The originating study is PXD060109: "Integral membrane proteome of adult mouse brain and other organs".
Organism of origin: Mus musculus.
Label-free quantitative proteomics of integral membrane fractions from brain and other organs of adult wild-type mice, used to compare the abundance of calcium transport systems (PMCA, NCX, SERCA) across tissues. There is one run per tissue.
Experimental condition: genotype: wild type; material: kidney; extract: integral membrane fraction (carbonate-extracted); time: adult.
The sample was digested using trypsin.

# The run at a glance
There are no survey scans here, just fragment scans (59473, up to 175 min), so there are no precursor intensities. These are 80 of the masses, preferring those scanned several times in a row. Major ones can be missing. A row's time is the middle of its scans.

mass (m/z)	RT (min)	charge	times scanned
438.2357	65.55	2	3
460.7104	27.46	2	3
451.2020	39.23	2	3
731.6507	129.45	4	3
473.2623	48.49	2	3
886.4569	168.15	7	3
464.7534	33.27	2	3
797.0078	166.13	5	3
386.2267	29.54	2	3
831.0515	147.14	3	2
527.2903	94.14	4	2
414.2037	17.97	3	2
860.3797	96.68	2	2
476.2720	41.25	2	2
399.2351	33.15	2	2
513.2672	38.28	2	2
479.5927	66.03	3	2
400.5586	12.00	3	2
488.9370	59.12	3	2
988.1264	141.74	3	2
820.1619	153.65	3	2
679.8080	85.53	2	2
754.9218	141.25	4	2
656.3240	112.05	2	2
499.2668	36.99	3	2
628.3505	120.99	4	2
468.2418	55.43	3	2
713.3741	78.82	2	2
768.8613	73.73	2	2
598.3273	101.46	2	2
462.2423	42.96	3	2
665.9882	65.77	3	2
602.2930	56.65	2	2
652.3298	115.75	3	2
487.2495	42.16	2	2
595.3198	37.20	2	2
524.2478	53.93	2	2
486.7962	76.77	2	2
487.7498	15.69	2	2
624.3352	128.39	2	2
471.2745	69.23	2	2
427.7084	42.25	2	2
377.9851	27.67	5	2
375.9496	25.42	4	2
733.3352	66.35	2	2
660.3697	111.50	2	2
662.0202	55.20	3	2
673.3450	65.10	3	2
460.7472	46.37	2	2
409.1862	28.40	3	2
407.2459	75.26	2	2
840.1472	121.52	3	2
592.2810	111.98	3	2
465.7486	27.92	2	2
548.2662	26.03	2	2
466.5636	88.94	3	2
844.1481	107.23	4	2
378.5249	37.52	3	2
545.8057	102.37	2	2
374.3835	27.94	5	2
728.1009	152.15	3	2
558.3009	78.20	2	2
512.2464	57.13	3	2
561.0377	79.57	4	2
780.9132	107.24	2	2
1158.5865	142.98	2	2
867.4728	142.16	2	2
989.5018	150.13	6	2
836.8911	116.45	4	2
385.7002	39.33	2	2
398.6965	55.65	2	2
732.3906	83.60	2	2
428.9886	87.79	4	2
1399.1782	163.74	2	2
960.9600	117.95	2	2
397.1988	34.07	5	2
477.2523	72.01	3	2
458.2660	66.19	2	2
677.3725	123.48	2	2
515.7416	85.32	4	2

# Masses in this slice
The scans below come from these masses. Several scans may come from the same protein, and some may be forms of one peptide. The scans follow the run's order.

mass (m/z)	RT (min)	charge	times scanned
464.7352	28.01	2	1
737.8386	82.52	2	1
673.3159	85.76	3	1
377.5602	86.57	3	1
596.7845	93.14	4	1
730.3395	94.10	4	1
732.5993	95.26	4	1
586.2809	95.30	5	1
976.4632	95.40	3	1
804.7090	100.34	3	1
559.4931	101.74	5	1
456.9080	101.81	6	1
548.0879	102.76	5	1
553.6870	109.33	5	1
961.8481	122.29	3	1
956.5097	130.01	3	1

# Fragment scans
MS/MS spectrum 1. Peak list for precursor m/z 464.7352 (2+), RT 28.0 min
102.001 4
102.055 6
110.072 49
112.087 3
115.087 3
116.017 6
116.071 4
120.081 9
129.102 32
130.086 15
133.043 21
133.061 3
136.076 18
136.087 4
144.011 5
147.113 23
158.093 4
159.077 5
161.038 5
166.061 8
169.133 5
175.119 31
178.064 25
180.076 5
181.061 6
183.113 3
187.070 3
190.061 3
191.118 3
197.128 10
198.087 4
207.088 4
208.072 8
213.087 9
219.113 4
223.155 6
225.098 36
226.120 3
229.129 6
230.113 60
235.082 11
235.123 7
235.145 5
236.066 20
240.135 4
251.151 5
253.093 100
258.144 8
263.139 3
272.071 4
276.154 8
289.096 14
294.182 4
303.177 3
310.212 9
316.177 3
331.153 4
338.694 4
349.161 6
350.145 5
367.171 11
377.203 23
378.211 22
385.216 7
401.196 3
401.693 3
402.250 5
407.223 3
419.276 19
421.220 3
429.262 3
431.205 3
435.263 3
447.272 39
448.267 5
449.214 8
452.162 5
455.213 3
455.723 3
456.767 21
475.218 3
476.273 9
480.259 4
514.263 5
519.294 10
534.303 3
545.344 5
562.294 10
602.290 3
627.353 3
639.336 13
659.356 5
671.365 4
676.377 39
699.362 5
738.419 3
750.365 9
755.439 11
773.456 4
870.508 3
Call: DHPVIHPN (confidence 99%)
Protein: Choline dehydrogenase, mitochondrial (Chdh, Q8BJ64)
What each peak is: {"y1": 133.061, "y2": 230.113, "y3": 367.171, "y4": 480.259, "y6": 676.377, "y6^2": 338.694, "y7^2": 407.223, "b2": 253.093, "b3": 350.145, "b4": 449.214, "b5": 562.294, "b6": 699.362, "y2-17": 213.087, "y3-18": 349.161, "y6-17": 659.356, "b2-18": 235.082, "b4-18": 431.205, "a2": 225.098, "a4": 421.220, "a5": 534.303, "a6": 671.365, "prec-18^2": 455.723, "internal PVI": 310.212, "internal HPVI": 447.272, "Imm-H": 110.072}

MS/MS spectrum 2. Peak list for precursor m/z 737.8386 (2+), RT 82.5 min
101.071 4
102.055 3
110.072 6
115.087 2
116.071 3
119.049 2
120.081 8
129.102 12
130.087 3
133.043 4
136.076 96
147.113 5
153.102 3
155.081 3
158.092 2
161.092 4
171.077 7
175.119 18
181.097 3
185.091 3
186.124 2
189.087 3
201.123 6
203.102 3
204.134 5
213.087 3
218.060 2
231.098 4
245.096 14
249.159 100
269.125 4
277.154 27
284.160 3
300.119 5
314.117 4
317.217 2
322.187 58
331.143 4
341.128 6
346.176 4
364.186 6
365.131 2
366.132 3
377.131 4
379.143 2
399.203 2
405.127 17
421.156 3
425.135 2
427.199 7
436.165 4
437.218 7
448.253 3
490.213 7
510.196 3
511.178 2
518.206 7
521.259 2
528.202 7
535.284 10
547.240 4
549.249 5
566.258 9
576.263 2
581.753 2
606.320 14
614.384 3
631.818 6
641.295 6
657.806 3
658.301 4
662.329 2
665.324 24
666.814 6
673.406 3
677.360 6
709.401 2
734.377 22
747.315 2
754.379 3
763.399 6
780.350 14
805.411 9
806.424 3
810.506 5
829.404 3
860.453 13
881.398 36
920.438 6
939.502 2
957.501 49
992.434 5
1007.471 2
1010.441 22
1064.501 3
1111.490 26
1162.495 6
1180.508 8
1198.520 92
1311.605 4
Call: YLSTETDVEDFR (confidence 99%)
Protein: Choline dehydrogenase, mitochondrial (Chdh, Q8BJ64)
What each peak is: {"y1": 175.119, "y2": 322.187, "y3": 437.218, "y4": 566.258, "y5": 665.324, "y6": 780.350, "y7": 881.398, "y8": 1010.441, "y9": 1111.490, "y10": 1198.520, "y11": 1311.605, "b2": 277.154, "b3": 364.186, "y1-17": 158.092, "y8-18": 992.434, "y9-18^2": 547.240, "y10-18": 1180.508, "b3-18": 346.176, "b5-18": 576.263, "a2": 249.159, "internal ST-28": 161.092, "internal ST-18": 171.077, "internal ST": 189.087, "internal LS": 201.123, "internal TE-28": 203.102, "internal TE-18": 213.087, "internal TE": 231.098, "Imm-E": 102.055, "Imm-F": 120.081, "Imm-Y": 136.076}

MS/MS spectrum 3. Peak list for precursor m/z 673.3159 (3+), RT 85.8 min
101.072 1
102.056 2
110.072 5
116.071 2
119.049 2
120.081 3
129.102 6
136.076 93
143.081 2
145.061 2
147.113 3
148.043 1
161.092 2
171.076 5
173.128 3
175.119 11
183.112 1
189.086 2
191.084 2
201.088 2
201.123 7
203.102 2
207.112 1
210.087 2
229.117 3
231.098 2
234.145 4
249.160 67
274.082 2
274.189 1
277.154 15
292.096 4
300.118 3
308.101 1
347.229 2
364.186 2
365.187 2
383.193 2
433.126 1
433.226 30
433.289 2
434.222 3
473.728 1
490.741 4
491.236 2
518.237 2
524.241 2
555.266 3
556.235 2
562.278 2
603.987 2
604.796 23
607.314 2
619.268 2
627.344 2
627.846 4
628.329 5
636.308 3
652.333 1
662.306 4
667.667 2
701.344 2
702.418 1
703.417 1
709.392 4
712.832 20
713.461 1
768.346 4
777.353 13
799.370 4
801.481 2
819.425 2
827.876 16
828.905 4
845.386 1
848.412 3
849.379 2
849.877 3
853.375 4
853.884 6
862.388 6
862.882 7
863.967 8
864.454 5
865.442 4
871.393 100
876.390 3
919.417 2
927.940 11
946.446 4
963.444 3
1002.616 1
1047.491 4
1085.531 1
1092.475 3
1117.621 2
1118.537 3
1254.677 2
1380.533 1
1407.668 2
Compared with scan 2, this peptide measures about 543.26 Da heavier. Shared peaks include that scan's b2, b3 and y1. Moved by the same mass: scan 2's y2 to 865.442 (y6 here).
Call: YLSTETDVEDFRQC[+57.0215]VR (confidence 99%)
Protein: Choline dehydrogenase, mitochondrial (Chdh, Q8BJ64)
What each peak is: {"y1": 175.119, "y2": 274.189, "y3": 434.222, "y4": 562.278, "y6": 865.442, "y6^2": 433.226, "y7^2": 490.741, "y8^2": 555.266, "y9^2": 604.796, "y10^2": 662.306, "y11^2": 712.832, "y12^2": 777.353, "y13^2": 827.876, "y14^2": 871.393, "y15^2": 927.940, "b2": 277.154, "b3": 364.186, "y5-17": 701.344, "y6-17": 848.412, "y7-17": 963.444, "y8-17": 1092.475, "y12-18^2": 768.346, "y14-18^2": 862.388, "y14-17^2": 862.882, "y15-17^2": 919.417, "a2": 249.160, "internal ST-28": 161.092, "internal ST-18": 171.076, "internal LS-28": 173.128, "internal LS-18": 183.112, "internal ST": 189.086, "internal LS": 201.123, "internal TE-28": 203.102, "internal VE": 229.117, "internal TE": 231.098, "Imm-Q": 101.072, "Imm-E": 102.056, "Imm-F": 120.081, "Imm-Y": 136.076}

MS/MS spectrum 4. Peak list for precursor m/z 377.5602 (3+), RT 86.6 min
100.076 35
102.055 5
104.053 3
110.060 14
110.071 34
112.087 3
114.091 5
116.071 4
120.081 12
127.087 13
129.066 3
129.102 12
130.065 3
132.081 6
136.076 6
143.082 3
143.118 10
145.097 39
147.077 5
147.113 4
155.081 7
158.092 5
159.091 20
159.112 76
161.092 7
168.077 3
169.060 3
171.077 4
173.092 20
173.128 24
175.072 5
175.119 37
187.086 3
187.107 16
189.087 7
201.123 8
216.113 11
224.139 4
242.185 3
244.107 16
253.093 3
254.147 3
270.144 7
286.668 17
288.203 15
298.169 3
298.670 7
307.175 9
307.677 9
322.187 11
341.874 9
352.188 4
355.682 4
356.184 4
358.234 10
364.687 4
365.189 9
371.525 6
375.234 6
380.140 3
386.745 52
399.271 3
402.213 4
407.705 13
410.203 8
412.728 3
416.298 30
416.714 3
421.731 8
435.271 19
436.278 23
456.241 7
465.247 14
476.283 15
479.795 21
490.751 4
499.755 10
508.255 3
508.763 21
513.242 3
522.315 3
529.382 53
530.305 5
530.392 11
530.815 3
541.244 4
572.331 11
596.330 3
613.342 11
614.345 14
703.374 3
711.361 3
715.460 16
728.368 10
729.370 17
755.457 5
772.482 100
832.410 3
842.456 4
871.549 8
Call: ATSVGWLKLR (confidence 99%)
Protein: Choline dehydrogenase, mitochondrial (Chdh, Q8BJ64)
What each peak is: {"y1": 175.119, "y2": 288.203, "y3": 416.298, "y4": 529.382, "y5": 715.460, "y5^2": 358.234, "y6": 772.482, "y6^2": 386.745, "y7": 871.549, "y7^2": 436.278, "y8^2": 479.795, "b2": 173.092, "y1-17": 158.092, "y3-17": 399.271, "y6-17": 755.457, "b2-18": 155.081, "a2": 145.097, "Imm-R-17": 112.087, "Imm-W": 159.091}

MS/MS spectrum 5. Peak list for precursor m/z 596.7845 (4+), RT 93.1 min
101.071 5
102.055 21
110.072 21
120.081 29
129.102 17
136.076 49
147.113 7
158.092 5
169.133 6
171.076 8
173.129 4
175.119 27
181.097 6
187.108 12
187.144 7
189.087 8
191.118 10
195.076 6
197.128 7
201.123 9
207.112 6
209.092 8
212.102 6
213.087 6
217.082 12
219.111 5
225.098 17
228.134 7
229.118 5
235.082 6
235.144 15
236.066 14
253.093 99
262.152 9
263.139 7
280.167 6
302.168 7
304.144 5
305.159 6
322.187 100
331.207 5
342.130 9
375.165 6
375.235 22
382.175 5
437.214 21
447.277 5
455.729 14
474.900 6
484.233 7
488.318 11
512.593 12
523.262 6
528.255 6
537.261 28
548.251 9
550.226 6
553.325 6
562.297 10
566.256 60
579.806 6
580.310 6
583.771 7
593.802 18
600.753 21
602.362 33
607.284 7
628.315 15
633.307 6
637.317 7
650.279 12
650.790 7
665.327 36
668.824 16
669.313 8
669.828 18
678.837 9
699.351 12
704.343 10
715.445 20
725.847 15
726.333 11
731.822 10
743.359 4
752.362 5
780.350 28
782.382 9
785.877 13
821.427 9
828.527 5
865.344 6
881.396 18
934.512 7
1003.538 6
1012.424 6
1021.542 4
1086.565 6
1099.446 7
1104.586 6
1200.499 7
Relative to scan 2, this peptide measures about 909.45 Da heavier. The peaks in common include that scan's y1, y2, y3, y4, y5, y6 and y7.
Call: DHPVIHPNYLSTETDVEDFR (confidence 99%)
Protein: Choline dehydrogenase, mitochondrial (Chdh, Q8BJ64)
What each peak is: {"y1": 175.119, "y2": 322.187, "y3": 437.214, "y3^2": 219.111, "y4": 566.256, "y5": 665.327, "y6": 780.350, "y7": 881.396, "b2": 253.093, "b5": 562.297, "b6": 699.351, "b8^2": 455.729, "b9^2": 537.261, "b10^2": 593.802, "b11^2": 637.317, "b13^2": 752.362, "y1-17": 158.092, "y2-17": 305.159, "y4-18": 548.251, "b2-18": 235.082, "b9-18^2": 528.255, "b11-18^2": 628.315, "b12-18^2": 678.837, "b13-18^2": 743.359, "a2": 225.098, "internal PV-28": 169.133, "internal ST-18": 171.076, "internal LS-28": 173.129, "internal ST": 189.087, "internal PV": 197.128, "internal LS": 201.123, "internal PN": 212.102, "internal TD": 217.082, "internal VE": 229.118, "internal PNY": 375.165, "Imm-E": 102.055, "Imm-H": 110.072, "Imm-F": 120.081, "Imm-Y": 136.076}

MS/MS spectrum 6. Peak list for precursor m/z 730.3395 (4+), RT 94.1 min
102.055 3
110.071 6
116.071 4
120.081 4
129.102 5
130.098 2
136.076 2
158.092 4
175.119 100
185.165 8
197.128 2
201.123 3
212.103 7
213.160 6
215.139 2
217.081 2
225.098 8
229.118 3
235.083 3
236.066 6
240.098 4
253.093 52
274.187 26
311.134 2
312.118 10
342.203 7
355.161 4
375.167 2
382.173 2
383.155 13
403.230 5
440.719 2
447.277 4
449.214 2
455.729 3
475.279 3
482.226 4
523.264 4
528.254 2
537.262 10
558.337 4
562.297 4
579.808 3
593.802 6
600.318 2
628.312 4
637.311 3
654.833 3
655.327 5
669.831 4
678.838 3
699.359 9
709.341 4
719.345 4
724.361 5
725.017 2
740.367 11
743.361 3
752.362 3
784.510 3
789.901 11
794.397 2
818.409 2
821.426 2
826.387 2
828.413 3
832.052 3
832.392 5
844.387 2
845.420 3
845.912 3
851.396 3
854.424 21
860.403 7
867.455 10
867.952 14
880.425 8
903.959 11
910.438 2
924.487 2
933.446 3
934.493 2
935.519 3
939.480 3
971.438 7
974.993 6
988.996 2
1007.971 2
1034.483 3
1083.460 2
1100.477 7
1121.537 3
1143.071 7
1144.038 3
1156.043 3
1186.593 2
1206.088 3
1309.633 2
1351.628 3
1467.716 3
Compared with scan 5, this peptide measures about 534.22 Da heavier. Shared peaks include scan 5's b2, b5, b6, b8^2, b9^2, b10^2, b13^2 and y1. Shifted by that mass: that scan's y3 to 971.438 (y7 here), y4 to 1100.477 (y8 here).
Call: DHPVIHPNYLSTETDVEDFRQC[+47.9847]VR (confidence 85%); another sequence or form (confidence 15%)
Protein: Choline dehydrogenase, mitochondrial (Chdh, Q8BJ64)
What each peak is: {"y1": 175.119, "y2": 274.187, "y5": 709.341, "y7": 971.438, "y8": 1100.477, "b2": 253.093, "b4": 449.214, "b5": 562.297, "b6": 699.359, "b8^2": 455.729, "b9^2": 537.262, "b10": 1186.593, "b10^2": 593.802, "b13^2": 752.362, "b15^2": 860.403, "b21^3": 832.052, "y1-17": 158.092, "y8-17": 1083.460, "b2-18": 235.083, "b9-18^2": 528.254, "b11-18^2": 628.312, "b12-18^2": 678.838, "b13-18^2": 743.361, "b15-18^2": 851.396, "a2": 225.098, "internal VI-28": 185.165, "internal PV": 197.128, "internal LS": 201.123, "internal PN": 212.103, "internal VI": 213.160, "internal TD": 217.081, "internal VE": 229.118, "internal PNY": 375.167, "Imm-E": 102.055, "Imm-H": 110.071, "Imm-F": 120.081, "Imm-Y": 136.076, "b21^3+i": 832.392}

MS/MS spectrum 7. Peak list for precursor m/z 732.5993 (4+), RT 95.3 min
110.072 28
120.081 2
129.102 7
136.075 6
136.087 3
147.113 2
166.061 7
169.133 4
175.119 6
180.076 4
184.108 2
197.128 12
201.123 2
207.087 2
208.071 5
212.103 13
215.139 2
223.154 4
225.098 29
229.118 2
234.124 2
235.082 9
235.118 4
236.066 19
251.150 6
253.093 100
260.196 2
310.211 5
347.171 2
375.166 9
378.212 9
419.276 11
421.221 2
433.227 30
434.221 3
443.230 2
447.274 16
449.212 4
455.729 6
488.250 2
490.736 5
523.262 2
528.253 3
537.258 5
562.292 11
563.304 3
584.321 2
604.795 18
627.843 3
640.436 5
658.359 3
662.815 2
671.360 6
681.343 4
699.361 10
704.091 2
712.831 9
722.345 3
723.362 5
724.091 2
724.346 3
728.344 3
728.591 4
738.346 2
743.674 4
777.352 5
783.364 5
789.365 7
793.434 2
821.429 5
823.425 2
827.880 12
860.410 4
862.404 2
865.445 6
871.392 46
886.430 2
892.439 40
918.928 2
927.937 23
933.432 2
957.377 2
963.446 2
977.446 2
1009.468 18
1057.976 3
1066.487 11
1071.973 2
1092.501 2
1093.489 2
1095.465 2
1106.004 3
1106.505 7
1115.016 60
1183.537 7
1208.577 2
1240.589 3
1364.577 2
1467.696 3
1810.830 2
Compared with scan 6, the neutral mass is about 9.04 Da heavier. Recurring here: scan 6's b2, b4, b5, b6, b8^2, b9^2, b15^2 and y1.
Call: DHPVIHPNYLSTETDVEDFRQC[+57.0215]VR (confidence 99%)
Protein: Choline dehydrogenase, mitochondrial (Chdh, Q8BJ64)
What each peak is: {"y1": 175.119, "y3": 434.221, "y6": 865.445, "y6^2": 433.227, "y7^2": 490.736, "y9": 1208.577, "y9^2": 604.795, "y11^2": 712.831, "y12^2": 777.352, "y13^2": 827.880, "y14^2": 871.392, "y15^2": 927.937, "y16^2": 1009.468, "y17^2": 1066.487, "y18^2": 1115.016, "y18^3": 743.674, "y22^3": 892.439, "b2": 253.093, "b4": 449.212, "b5": 562.292, "b6": 699.361, "b8^2": 455.729, "b9^2": 537.258, "b15^2": 860.410, "b20^2": 1183.537, "b20^3": 789.365, "y7-17": 963.446, "y8-17": 1092.501, "y15-18^2": 918.928, "y17-17^2": 1057.976, "y18-18^2": 1106.004, "y18-17^2": 1106.505, "b2-18": 235.082, "b6-18": 681.343, "b9-18^2": 528.253, "a2": 225.098, "a4": 421.221, "a6": 671.360, "prec-17^4": 728.344, "internal PV-28": 169.133, "internal PN-28": 184.108, "internal PV": 197.128, "internal LS": 201.123, "internal PN": 212.103, "internal IH-28": 223.154, "internal VE": 229.118, "internal HP": 235.118, "internal IH": 251.150, "internal PVI": 310.211, "internal PNY": 375.166, "internal HPVI": 447.274, "internal PNYL": 488.250, "Imm-H": 110.072, "Imm-F": 120.081, "Imm-Y": 136.075, "prec-17^4+i": 728.591}

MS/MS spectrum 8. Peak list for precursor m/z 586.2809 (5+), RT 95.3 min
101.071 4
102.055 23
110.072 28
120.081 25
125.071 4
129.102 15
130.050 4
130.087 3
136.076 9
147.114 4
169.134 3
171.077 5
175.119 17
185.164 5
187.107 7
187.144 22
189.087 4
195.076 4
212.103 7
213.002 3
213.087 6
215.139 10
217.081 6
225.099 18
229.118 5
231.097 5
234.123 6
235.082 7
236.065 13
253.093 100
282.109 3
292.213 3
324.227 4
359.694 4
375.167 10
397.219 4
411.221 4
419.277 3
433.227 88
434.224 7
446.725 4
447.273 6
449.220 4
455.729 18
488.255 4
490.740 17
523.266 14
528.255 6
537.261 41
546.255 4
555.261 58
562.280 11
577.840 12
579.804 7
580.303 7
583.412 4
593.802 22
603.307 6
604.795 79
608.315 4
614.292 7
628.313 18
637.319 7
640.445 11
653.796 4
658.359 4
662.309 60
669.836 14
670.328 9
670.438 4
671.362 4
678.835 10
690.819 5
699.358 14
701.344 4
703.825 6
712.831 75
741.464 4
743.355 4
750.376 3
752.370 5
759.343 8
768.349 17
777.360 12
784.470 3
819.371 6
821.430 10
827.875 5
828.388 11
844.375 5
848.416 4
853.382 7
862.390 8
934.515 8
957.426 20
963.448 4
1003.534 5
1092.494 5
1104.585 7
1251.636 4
The same neutral mass as scan 7, in a different charge state and at about the same time. The peaks in common include that scan's b9^2, y1, y6^2, y7^2, y9^2, y11^2, y12^2 and y13^2.
Call: DHPVIHPNYLSTETDVEDFRQC[+57.0215]VR (confidence 99%)
Protein: Choline dehydrogenase, mitochondrial (Chdh, Q8BJ64)
What each peak is: {"y1": 175.119, "y4": 562.280, "y5^2": 359.694, "y6^2": 433.227, "y7^2": 490.740, "y8^2": 555.261, "y9^2": 604.795, "y10^2": 662.309, "y11^2": 712.831, "y12^2": 777.360, "y13^2": 827.875, "b2": 253.093, "b6": 699.358, "b8^2": 455.729, "b9^2": 537.261, "b10^2": 593.802, "b11^2": 637.319, "b13^2": 752.370, "y5-17": 701.344, "y6-17": 848.416, "y7-17": 963.448, "y8-17": 1092.494, "y8-18^2": 546.255, "y10-17^2": 653.796, "y11-18^2": 703.825, "y12-18^2": 768.349, "y13-17^2": 819.371, "y14-18^2": 862.390, "b2-18": 235.082, "b8-18^2": 446.725, "b9-18^2": 528.255, "b11-18^2": 628.313, "b12-18^2": 678.835, "b13-18^2": 743.355, "a2": 225.099, "a6": 671.362, "internal ST-18": 171.077, "internal ST": 189.087, "internal PN": 212.103, "internal TE-18": 213.087, "internal TD": 217.081, "internal VE": 229.118, "internal TE": 231.097, "internal PNY": 375.167, "internal HPVI": 447.273, "Imm-Q": 101.071, "Imm-E": 102.055, "Imm-H": 110.072, "Imm-F": 120.081, "Imm-Y": 136.076}

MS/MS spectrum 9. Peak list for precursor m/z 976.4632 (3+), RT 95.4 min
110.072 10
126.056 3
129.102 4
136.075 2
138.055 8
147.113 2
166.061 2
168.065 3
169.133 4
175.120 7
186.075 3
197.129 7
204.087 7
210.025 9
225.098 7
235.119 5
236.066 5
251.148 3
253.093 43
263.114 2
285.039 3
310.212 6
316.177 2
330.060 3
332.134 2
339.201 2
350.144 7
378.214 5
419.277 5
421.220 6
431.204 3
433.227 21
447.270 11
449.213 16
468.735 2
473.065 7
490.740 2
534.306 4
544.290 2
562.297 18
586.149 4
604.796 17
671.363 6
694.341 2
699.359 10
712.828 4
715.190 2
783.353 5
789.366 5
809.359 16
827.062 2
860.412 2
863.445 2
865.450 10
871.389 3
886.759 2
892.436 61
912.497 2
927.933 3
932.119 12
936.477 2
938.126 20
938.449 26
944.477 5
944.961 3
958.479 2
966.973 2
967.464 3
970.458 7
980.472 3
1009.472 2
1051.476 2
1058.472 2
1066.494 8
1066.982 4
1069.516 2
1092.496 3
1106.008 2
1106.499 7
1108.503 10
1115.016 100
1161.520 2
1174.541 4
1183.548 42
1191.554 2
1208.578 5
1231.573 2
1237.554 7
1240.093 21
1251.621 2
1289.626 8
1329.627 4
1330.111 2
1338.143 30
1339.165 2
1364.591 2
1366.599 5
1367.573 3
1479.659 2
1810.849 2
The same neutral mass as scan 7, at another charge and at about the same time. Recurring here: scan 7's y9, y9^2, y11^2, y14^2, y15^2, y16^2, y17^2 and y18^2.
Call: DHPVIHPNYLSTETDVEDFRQC[+57.0215]VR (confidence 99%)
Protein: Choline dehydrogenase, mitochondrial (Chdh, Q8BJ64)
What each peak is: {"y1": 175.120, "y6": 865.450, "y6^2": 433.227, "y7": 980.472, "y7^2": 490.740, "y9": 1208.578, "y9^2": 604.796, "y11^2": 712.828, "y14^2": 871.389, "y15^2": 927.933, "y16^2": 1009.472, "y17^2": 1066.494, "y18^2": 1115.016, "y20^2": 1240.093, "y21^2": 1289.626, "y22^2": 1338.143, "y23^3": 938.126, "b2": 253.093, "b3": 350.144, "b4": 449.213, "b5": 562.297, "b6": 699.359, "b15^2": 860.412, "b20^2": 1183.548, "y8-17": 1092.496, "y9-17": 1191.554, "y18-18^2": 1106.008, "y18-17^2": 1106.499, "y20-17^2": 1231.573, "y22-17^2": 1329.627, "b3-18": 332.134, "b4-18": 431.204, "b5-18": 544.290, "b8-18": 892.436, "b20-18^2": 1174.541, "a2": 225.098, "a4": 421.220, "a5": 534.306, "a6": 671.363, "prec-18^3": 970.458, "internal PV-28": 169.133, "internal PV": 197.129, "internal HP": 235.119, "internal IH": 251.148, "internal PVI": 310.212, "internal HPVI": 447.270, "Imm-H": 110.072, "Imm-Y": 136.075}

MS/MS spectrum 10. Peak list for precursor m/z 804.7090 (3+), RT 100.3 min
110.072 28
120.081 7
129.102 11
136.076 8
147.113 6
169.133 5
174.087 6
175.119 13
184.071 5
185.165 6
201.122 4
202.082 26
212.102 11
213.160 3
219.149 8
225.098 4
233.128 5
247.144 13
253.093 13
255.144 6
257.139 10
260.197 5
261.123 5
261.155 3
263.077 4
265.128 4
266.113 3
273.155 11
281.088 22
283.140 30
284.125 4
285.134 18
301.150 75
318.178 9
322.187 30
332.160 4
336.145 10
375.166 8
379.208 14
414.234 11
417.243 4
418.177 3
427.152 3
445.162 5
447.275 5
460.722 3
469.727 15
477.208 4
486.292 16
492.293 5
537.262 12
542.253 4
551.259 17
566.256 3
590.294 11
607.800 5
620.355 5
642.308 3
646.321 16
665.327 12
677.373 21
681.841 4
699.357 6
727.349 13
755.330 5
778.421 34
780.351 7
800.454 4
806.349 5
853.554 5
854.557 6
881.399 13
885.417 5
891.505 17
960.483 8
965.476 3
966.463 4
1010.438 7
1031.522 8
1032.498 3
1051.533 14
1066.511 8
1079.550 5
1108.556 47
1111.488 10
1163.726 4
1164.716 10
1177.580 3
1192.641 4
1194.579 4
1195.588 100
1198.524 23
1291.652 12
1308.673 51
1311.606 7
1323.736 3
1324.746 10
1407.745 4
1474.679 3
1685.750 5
Relative to scan 5, the neutral mass is about 28.00 Da heavier. Shared peaks include scan 5's y1, y2, y4, y5, y6 and y7. Moved by the same mass, divided by the ion's charge: that scan's b2 to 281.088, b5 to 590.294, b6 to 727.349, b8^2 to 469.727, b9^2 to 551.259.
Call: [+27.9949]-DHPVIHPNYLSTETDVEDFR (confidence 75%); another sequence or form (confidence 25%)
Protein: Choline dehydrogenase, mitochondrial (Chdh, Q8BJ64), if the peptide is right
What each peak is: {"y1": 175.119, "y2": 322.187, "y4": 566.256, "y5": 665.327, "y6": 780.351, "y7": 881.399, "y8": 1010.438, "y9": 1111.488, "y10": 1198.524, "y11": 1311.606, "y12": 1474.679, "y14": 1685.750, "y18^2": 1066.511, "b2": 281.088, "b4": 477.208, "b5": 590.294, "b6": 727.349, "b8^2": 469.727, "b9^2": 551.259, "b10^2": 607.800, "b2-18": 263.077, "b8-18^2": 460.722, "b9-18^2": 542.253, "b11-18^2": 642.308, "a2": 253.093, "a6": 699.357, "internal PNY": 375.166, "Imm-H": 110.072, "Imm-F": 120.081, "Imm-Y": 136.076}

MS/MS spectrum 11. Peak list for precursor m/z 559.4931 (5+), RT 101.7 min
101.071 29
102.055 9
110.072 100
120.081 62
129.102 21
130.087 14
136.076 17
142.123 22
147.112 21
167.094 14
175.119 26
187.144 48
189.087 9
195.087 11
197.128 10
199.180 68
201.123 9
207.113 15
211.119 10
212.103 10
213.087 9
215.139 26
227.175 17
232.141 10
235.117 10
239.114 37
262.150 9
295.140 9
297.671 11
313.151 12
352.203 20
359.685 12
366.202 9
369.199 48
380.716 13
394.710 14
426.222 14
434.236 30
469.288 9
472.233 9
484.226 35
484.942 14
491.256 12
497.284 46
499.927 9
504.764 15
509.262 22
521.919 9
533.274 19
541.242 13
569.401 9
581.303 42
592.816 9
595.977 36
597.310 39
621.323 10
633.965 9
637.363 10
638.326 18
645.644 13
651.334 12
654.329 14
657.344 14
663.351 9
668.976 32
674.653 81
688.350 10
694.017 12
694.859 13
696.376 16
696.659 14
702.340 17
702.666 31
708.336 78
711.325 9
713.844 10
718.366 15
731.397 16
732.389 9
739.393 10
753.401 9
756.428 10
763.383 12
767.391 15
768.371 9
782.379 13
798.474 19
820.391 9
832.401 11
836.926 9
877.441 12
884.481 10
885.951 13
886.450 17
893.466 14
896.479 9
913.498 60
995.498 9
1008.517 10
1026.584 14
Call: SRPGVPHPD[+57.0215]IQFHFLPSQVIDHGR (confidence 35%); SRPGVPHPDIQFH[+57.0215]FLPSQVIDHGR (confidence 25%); SRPGVPH[+57.0215]PDIQFHFLPSQVIDHGR (confidence 10%); another sequence or form (confidence 30%)
The fragments leave the site open.
Protein: Choline dehydrogenase, mitochondrial (Chdh, Q8BJ64), if the peptide is right
What each peak is, assuming the first: {"y1": 175.119, "y2": 232.141, "y3": 369.199, "y4": 484.226, "y5": 597.310, "y6": 696.376, "y9": 1008.517, "y9^2": 504.764, "y17^3": 688.350, "b5": 497.284, "b6^2": 297.671, "b7": 731.397, "b7^2": 366.202, "b11^2": 621.323, "b12^2": 694.859, "b13^2": 763.383, "b13^3": 509.262, "b14^2": 836.926, "b15^2": 893.466, "b15^3": 595.977, "b17^3": 657.344, "a5": 469.288, "internal PSQ-18": 295.140, "internal PSQ": 313.151, "Imm-Q": 101.071, "Imm-H": 110.072, "Imm-F": 120.081}

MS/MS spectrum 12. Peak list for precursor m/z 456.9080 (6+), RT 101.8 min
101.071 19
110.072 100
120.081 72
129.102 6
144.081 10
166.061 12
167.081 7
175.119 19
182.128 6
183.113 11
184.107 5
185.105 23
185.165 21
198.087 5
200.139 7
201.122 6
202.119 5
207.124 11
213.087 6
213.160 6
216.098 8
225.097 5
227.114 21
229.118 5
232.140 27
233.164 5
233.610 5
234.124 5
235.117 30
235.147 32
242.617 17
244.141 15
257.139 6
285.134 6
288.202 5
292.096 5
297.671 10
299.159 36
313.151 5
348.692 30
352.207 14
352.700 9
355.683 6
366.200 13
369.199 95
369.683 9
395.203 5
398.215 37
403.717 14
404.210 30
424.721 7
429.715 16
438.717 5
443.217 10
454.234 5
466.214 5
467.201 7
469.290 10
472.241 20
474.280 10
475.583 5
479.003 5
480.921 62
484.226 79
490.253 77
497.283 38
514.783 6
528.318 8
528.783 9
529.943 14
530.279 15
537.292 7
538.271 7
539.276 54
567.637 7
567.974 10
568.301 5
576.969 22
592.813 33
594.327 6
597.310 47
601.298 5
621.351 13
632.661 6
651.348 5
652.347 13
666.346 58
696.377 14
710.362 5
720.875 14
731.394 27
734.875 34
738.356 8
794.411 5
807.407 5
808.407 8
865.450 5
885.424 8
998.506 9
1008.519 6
Call: SRPGVPHPDIQFHFLPSQVIDHGR (confidence 99%)
Protein: Choline dehydrogenase, mitochondrial (Chdh, Q8BJ64)
What each peak is: {"y1": 175.119, "y2": 232.140, "y3": 369.199, "y3^2": 185.105, "y4": 484.226, "y4^2": 242.617, "y5": 597.310, "y5^2": 299.159, "y6": 696.377, "y6^2": 348.692, "y9": 1008.519, "b2": 244.141, "b4": 398.215, "b5": 497.283, "b6^2": 297.671, "b7": 731.394, "b7^2": 366.200, "b9^2": 472.241, "b10^2": 528.783, "b11^2": 592.813, "b12^2": 666.346, "b13^2": 734.875, "b13^3": 490.253, "b14^2": 808.407, "b14^3": 539.276, "b15^3": 576.969, "y4-18": 466.214, "y4-17": 467.201, "y4-18^2": 233.610, "y7-17": 807.407, "y7-18^2": 403.717, "y7-17^2": 404.210, "b2-17": 227.114, "a5": 469.290, "internal VI-28": 185.165, "internal SQ-18": 198.087, "internal DI-28": 201.122, "internal PH-28": 207.124, "internal PD": 213.087, "internal VI": 213.160, "internal SQ": 216.098, "internal DI": 229.118, "internal PH": 235.117, "internal FH-28": 257.139, "internal FH": 285.134, "internal PSQ": 313.151, "internal PDIQF": 601.298, "internal PDIQFH": 738.356, "Imm-Q": 101.071, "Imm-H": 110.072, "Imm-F": 120.081}

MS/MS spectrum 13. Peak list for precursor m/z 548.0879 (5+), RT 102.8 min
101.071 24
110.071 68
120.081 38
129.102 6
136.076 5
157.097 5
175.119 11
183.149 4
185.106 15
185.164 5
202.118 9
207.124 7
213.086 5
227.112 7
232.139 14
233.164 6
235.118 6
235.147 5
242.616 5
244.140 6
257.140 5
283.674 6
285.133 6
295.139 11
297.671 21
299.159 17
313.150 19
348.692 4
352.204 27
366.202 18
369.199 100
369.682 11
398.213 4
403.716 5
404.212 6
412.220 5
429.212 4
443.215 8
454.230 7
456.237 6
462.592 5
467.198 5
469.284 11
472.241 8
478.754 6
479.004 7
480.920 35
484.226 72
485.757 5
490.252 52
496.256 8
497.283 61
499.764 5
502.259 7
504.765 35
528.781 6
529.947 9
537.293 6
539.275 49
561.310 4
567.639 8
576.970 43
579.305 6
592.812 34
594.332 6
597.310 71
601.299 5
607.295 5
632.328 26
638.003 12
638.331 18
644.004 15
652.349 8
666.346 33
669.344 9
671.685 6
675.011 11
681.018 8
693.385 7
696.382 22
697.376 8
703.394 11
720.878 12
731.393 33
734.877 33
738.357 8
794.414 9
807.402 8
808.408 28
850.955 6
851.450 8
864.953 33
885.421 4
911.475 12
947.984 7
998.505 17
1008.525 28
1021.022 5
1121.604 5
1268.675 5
Same neutral mass as scan 12, in a different charge state. Shared peaks include scan 12's y3, y4, y4^2, y5, y5^2, y6, y6^2 and y9.
Call: SRPGVPHPDIQFHFLPSQVIDHGR (confidence 99%)
Protein: Choline dehydrogenase, mitochondrial (Chdh, Q8BJ64)
What each peak is: {"y1": 175.119, "y2": 232.139, "y3": 369.199, "y4": 484.226, "y4^2": 242.616, "y5": 597.310, "y5^2": 299.159, "y6": 696.382, "y6^2": 348.692, "y8": 911.475, "y8^2": 456.237, "y9": 1008.525, "y9^2": 504.765, "y10": 1121.604, "y10^2": 561.310, "y11": 1268.675, "y17^3": 669.344, "b2": 244.140, "b4": 398.213, "b5": 497.283, "b6": 594.332, "b6^2": 297.671, "b7": 731.393, "b7^2": 366.202, "b9^2": 472.241, "b10^2": 528.781, "b11^2": 592.812, "b12^2": 666.346, "b13^2": 734.877, "b13^3": 490.252, "b14^2": 808.408, "b14^3": 539.275, "b15^2": 864.953, "b15^3": 576.970, "b17^3": 638.331, "b18^2": 1021.022, "b18^3": 681.018, "y4-17": 467.198, "y7-17": 807.402, "y7-18^2": 403.716, "y7-17^2": 404.212, "y9-17^2": 496.256, "b2-17": 227.112, "b17-18^2": 947.984, "a5": 469.284, "a7": 703.394, "internal GV-28": 129.102, "internal GV": 157.097, "internal PH-28": 207.124, "internal PD": 213.086, "internal PH": 235.118, "internal FH-28": 257.140, "internal FH": 285.133, "internal PSQ-18": 295.139, "internal PSQ": 313.150, "internal PSQV": 412.220, "internal PDIQ": 454.230, "internal PDIQF": 601.299, "internal PDIQFH": 738.357, "Imm-Q": 101.071, "Imm-H": 110.071, "Imm-F": 120.081}

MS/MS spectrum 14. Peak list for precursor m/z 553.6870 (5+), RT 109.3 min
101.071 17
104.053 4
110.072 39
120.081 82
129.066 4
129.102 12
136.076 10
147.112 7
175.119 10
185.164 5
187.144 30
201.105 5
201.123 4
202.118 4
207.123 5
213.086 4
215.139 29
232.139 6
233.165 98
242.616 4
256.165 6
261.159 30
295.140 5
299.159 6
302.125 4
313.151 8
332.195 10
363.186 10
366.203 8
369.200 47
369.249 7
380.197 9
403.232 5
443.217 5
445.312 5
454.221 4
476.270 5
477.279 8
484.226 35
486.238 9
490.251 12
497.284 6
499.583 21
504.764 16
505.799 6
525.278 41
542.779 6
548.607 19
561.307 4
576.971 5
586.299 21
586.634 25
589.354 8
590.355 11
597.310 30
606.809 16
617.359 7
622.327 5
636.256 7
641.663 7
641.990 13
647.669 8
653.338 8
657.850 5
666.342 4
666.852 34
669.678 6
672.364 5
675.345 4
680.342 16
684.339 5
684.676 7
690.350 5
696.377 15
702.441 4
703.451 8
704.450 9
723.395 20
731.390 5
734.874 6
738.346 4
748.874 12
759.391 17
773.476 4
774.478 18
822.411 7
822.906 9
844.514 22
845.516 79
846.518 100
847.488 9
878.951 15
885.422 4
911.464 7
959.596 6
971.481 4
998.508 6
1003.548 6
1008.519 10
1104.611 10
Relative to scan 12, the neutral mass is about 27.99 Da heavier. Recurring here: that scan's y2, y3, y4, y4^2, y5, y5^2, y6 and y9. Shifted by that mass, divided by the ion's charge: scan 12's b5 to 525.278, b7 to 759.391, b7^2 to 380.197, b9^2 to 486.238, b10^2 to 542.779.
Call: [+27.9949]-SRPGVPHPDIQFHFLPSQVIDHGR (confidence 65%); S[+27.9949]RPGVPHPDIQFHFLPSQVIDHGR (confidence 5%); another sequence or form (confidence 30%)
The fragments leave the site open.
Protein: Choline dehydrogenase, mitochondrial (Chdh, Q8BJ64), if the peptide is right
What each peak is, assuming the first: {"y1": 175.119, "y2": 232.139, "y3": 369.200, "y4": 484.226, "y4^2": 242.616, "y5": 597.310, "y5^2": 299.159, "y6": 696.377, "y8": 911.464, "y9": 1008.519, "y9^2": 504.764, "y10^2": 561.307, "b5": 525.278, "b6": 622.327, "b7": 759.391, "b7^2": 380.197, "b9": 971.481, "b9^2": 486.238, "b10^2": 542.779, "b11^2": 606.809, "b12^2": 680.342, "b13^2": 748.874, "b13^3": 499.583, "b14^2": 822.411, "b14^3": 548.607, "b15^2": 878.951, "b15^3": 586.299, "b17^3": 647.669, "b18^3": 690.350, "a5": 497.284, "a7": 731.390, "internal PSQ-18": 295.140, "internal PSQ": 313.151, "Imm-Q": 101.071, "Imm-H": 110.072, "Imm-F": 120.081, "b15^3+i": 586.634, "b14^2+i": 822.906}

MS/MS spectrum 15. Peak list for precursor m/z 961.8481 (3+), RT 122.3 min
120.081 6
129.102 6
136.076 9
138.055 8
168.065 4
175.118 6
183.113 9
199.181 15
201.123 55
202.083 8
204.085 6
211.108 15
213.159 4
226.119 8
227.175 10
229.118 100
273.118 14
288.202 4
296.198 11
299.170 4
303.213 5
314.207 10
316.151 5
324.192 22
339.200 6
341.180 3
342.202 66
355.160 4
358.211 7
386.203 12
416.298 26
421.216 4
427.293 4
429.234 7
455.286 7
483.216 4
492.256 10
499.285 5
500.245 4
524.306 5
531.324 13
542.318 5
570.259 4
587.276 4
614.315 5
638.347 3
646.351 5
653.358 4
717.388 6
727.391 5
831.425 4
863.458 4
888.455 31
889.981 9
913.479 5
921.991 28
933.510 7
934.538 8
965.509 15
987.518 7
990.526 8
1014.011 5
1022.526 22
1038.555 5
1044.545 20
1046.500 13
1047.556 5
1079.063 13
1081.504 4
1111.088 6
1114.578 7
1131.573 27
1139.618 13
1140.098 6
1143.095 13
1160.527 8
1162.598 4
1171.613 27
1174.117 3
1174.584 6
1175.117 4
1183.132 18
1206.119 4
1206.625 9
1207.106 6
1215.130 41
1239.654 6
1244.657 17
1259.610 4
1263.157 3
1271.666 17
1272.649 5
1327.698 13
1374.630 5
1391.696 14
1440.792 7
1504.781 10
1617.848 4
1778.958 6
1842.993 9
Call: EVILSGGAINSPQLLM[+15.9949]LSGVGNADDLRK (confidence 99%)
Protein: Choline dehydrogenase, mitochondrial (Chdh, Q8BJ64)
What each peak is: {"y2": 303.213, "y3": 416.298, "y4": 531.324, "y5": 646.351, "y6": 717.388, "y7": 831.425, "y8": 888.455, "y9": 987.518, "y10": 1044.545, "y11": 1131.573, "y12": 1244.657, "y13": 1391.696, "y14": 1504.781, "y15": 1617.848, "y17": 1842.993, "y17^2": 921.991, "y18^2": 965.509, "y19^2": 1022.526, "y20^2": 1079.063, "y21^2": 1114.578, "y22^2": 1143.095, "y23^2": 1171.613, "y24^2": 1215.130, "y25^2": 1271.666, "b2": 229.118, "b3": 342.202, "b4": 455.286, "b5": 542.318, "b8": 727.391, "y1-18": 129.102, "y12-17^2": 614.315, "y13-64": 1327.698, "y17-17^2": 913.479, "y18-64^2": 933.510, "y19-64^2": 990.526, "y19-17^2": 1014.011, "y23-18^2": 1162.598, "y24-64^2": 1183.132, "y24-18^2": 1206.119, "y24-17^2": 1206.625, "y25-17^2": 1263.157, "b2-18": 211.108, "b3-18": 324.192, "b5-18": 524.306, "b7-18": 638.347, "a2": 201.123, "a3": 314.207, "a4": 427.293, "internal IL-28": 199.181, "internal NS": 202.083, "internal VI": 213.159, "internal PQ": 226.119, "internal IL": 227.175, "internal SGGA": 273.118, "internal AIN": 299.170, "internal PQL": 339.200, "internal AINS": 386.203, "internal DDLR": 500.245}

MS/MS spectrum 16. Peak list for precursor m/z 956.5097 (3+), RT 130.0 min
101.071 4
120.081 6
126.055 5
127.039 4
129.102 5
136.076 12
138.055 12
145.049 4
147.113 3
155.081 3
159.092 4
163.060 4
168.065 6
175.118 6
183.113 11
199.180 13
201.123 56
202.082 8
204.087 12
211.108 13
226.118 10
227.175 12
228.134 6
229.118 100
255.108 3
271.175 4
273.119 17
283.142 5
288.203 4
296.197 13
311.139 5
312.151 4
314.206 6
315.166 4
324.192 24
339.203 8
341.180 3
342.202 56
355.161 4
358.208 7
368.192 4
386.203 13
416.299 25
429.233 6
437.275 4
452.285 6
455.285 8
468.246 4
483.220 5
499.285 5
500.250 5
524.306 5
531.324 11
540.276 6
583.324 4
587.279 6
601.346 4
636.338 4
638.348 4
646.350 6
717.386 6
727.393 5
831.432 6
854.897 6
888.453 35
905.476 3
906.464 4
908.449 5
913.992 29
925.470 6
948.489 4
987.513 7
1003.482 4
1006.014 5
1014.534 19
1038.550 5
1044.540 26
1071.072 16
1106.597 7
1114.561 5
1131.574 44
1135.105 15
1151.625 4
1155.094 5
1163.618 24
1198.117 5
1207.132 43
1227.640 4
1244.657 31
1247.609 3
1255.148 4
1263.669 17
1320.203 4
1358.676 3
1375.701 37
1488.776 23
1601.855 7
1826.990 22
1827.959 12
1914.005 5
Compared with scan 15, this peptide measures about 16.02 Da lighter. The peaks in common include scan 15's y5, y6, y7, y8, y9, y10, y11 and y12. Shifted by that mass, divided by the ion's charge: that scan's y13 to 1375.701, y14 to 1488.776, y15 to 1601.855, y17 to 1826.990, y17^2 to 913.992.
Call: EVILSGGAINSPQLLMLSGVGNADDLRK (confidence 90%)
Protein: Choline dehydrogenase, mitochondrial (Chdh, Q8BJ64)
What each peak is: {"y1": 147.113, "y3": 416.299, "y4": 531.324, "y5": 646.350, "y6": 717.386, "y7": 831.432, "y8": 888.453, "y9": 987.513, "y10": 1044.540, "y11": 1131.574, "y12": 1244.657, "y13": 1375.701, "y14": 1488.776, "y15": 1601.855, "y17": 1826.990, "y17^2": 913.992, "y18": 1914.005, "y19^2": 1014.534, "y20^2": 1071.072, "y21^2": 1106.597, "y22^2": 1135.105, "y23^2": 1163.618, "y24^2": 1207.132, "y25^2": 1263.669, "y26^2": 1320.203, "b2": 229.118, "b3": 342.202, "b4": 455.285, "b8": 727.393, "y1-18": 129.102, "y5-17^2": 315.166, "y11-17": 1114.561, "y12-17": 1227.640, "y13-17": 1358.676, "y17-17^2": 905.476, "y18-18^2": 948.489, "y19-17^2": 1006.014, "y23-17^2": 1155.094, "y24-18^2": 1198.117, "y25-17^2": 1255.148, "b2-18": 211.108, "b3-18": 324.192, "b4-18": 437.275, "b5-18": 524.306, "b7-18": 638.348, "a2": 201.123, "a3": 314.206, "internal IL-28": 199.180, "internal NS": 202.082, "internal PQ": 226.118, "internal IL": 227.175, "internal IN": 228.134, "internal SGGA": 273.119, "internal PQL": 339.203, "internal AINS": 386.203, "internal PQLL": 452.285, "internal DDLR": 500.250, "internal PQLLM": 583.324, "Imm-Q": 101.071}

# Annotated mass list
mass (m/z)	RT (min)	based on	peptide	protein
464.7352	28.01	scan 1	DHPVIHPN	Chdh
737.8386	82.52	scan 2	YLSTETDVEDFR	Chdh
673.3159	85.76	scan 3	YLSTETDVEDFRQC[+57.0215]VR	Chdh
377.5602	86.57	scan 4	ATSVGWLKLR	Chdh
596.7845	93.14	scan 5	DHPVIHPNYLSTETDVEDFR	Chdh
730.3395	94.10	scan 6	DHPVIHPNYLSTETDVEDFRQC[+47.9847]VR	Chdh
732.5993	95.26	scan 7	DHPVIHPNYLSTETDVEDFRQC[+57.0215]VR	Chdh
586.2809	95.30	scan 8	DHPVIHPNYLSTETDVEDFRQC[+57.0215]VR	Chdh
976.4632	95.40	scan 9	DHPVIHPNYLSTETDVEDFRQC[+57.0215]VR	Chdh
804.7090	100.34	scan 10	[+27.9949]-DHPVIHPNYLSTETDVEDFR (uncertain)	Chdh, if the peptide is right
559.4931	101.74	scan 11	SRPGVPHPD[+57.0215]IQFHFLPSQVIDHGR (only a guess)	Chdh, if the peptide is right
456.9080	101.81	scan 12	SRPGVPHPDIQFHFLPSQVIDHGR	Chdh
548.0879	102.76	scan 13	SRPGVPHPDIQFHFLPSQVIDHGR	Chdh
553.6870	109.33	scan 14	[+27.9949]-SRPGVPHPDIQFHFLPSQVIDHGR (uncertain)	Chdh, if the peptide is right
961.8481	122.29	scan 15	EVILSGGAINSPQLLM[+15.9949]LSGVGNADDLRK	Chdh
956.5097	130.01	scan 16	EVILSGGAINSPQLLMLSGVGNADDLRK	Chdh

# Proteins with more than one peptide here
- Scans 1, 2, 3, 4, 5, 6, 7, 8, 9, 12, 13, 15 and 16: 8 peptides of Choline dehydrogenase, mitochondrial (Chdh, Q8BJ64). These scans cover residues 293-320, 391-414, 431-440 and 446-469 of its 596 residues. Scans 10, 11 and 14 may belong here too.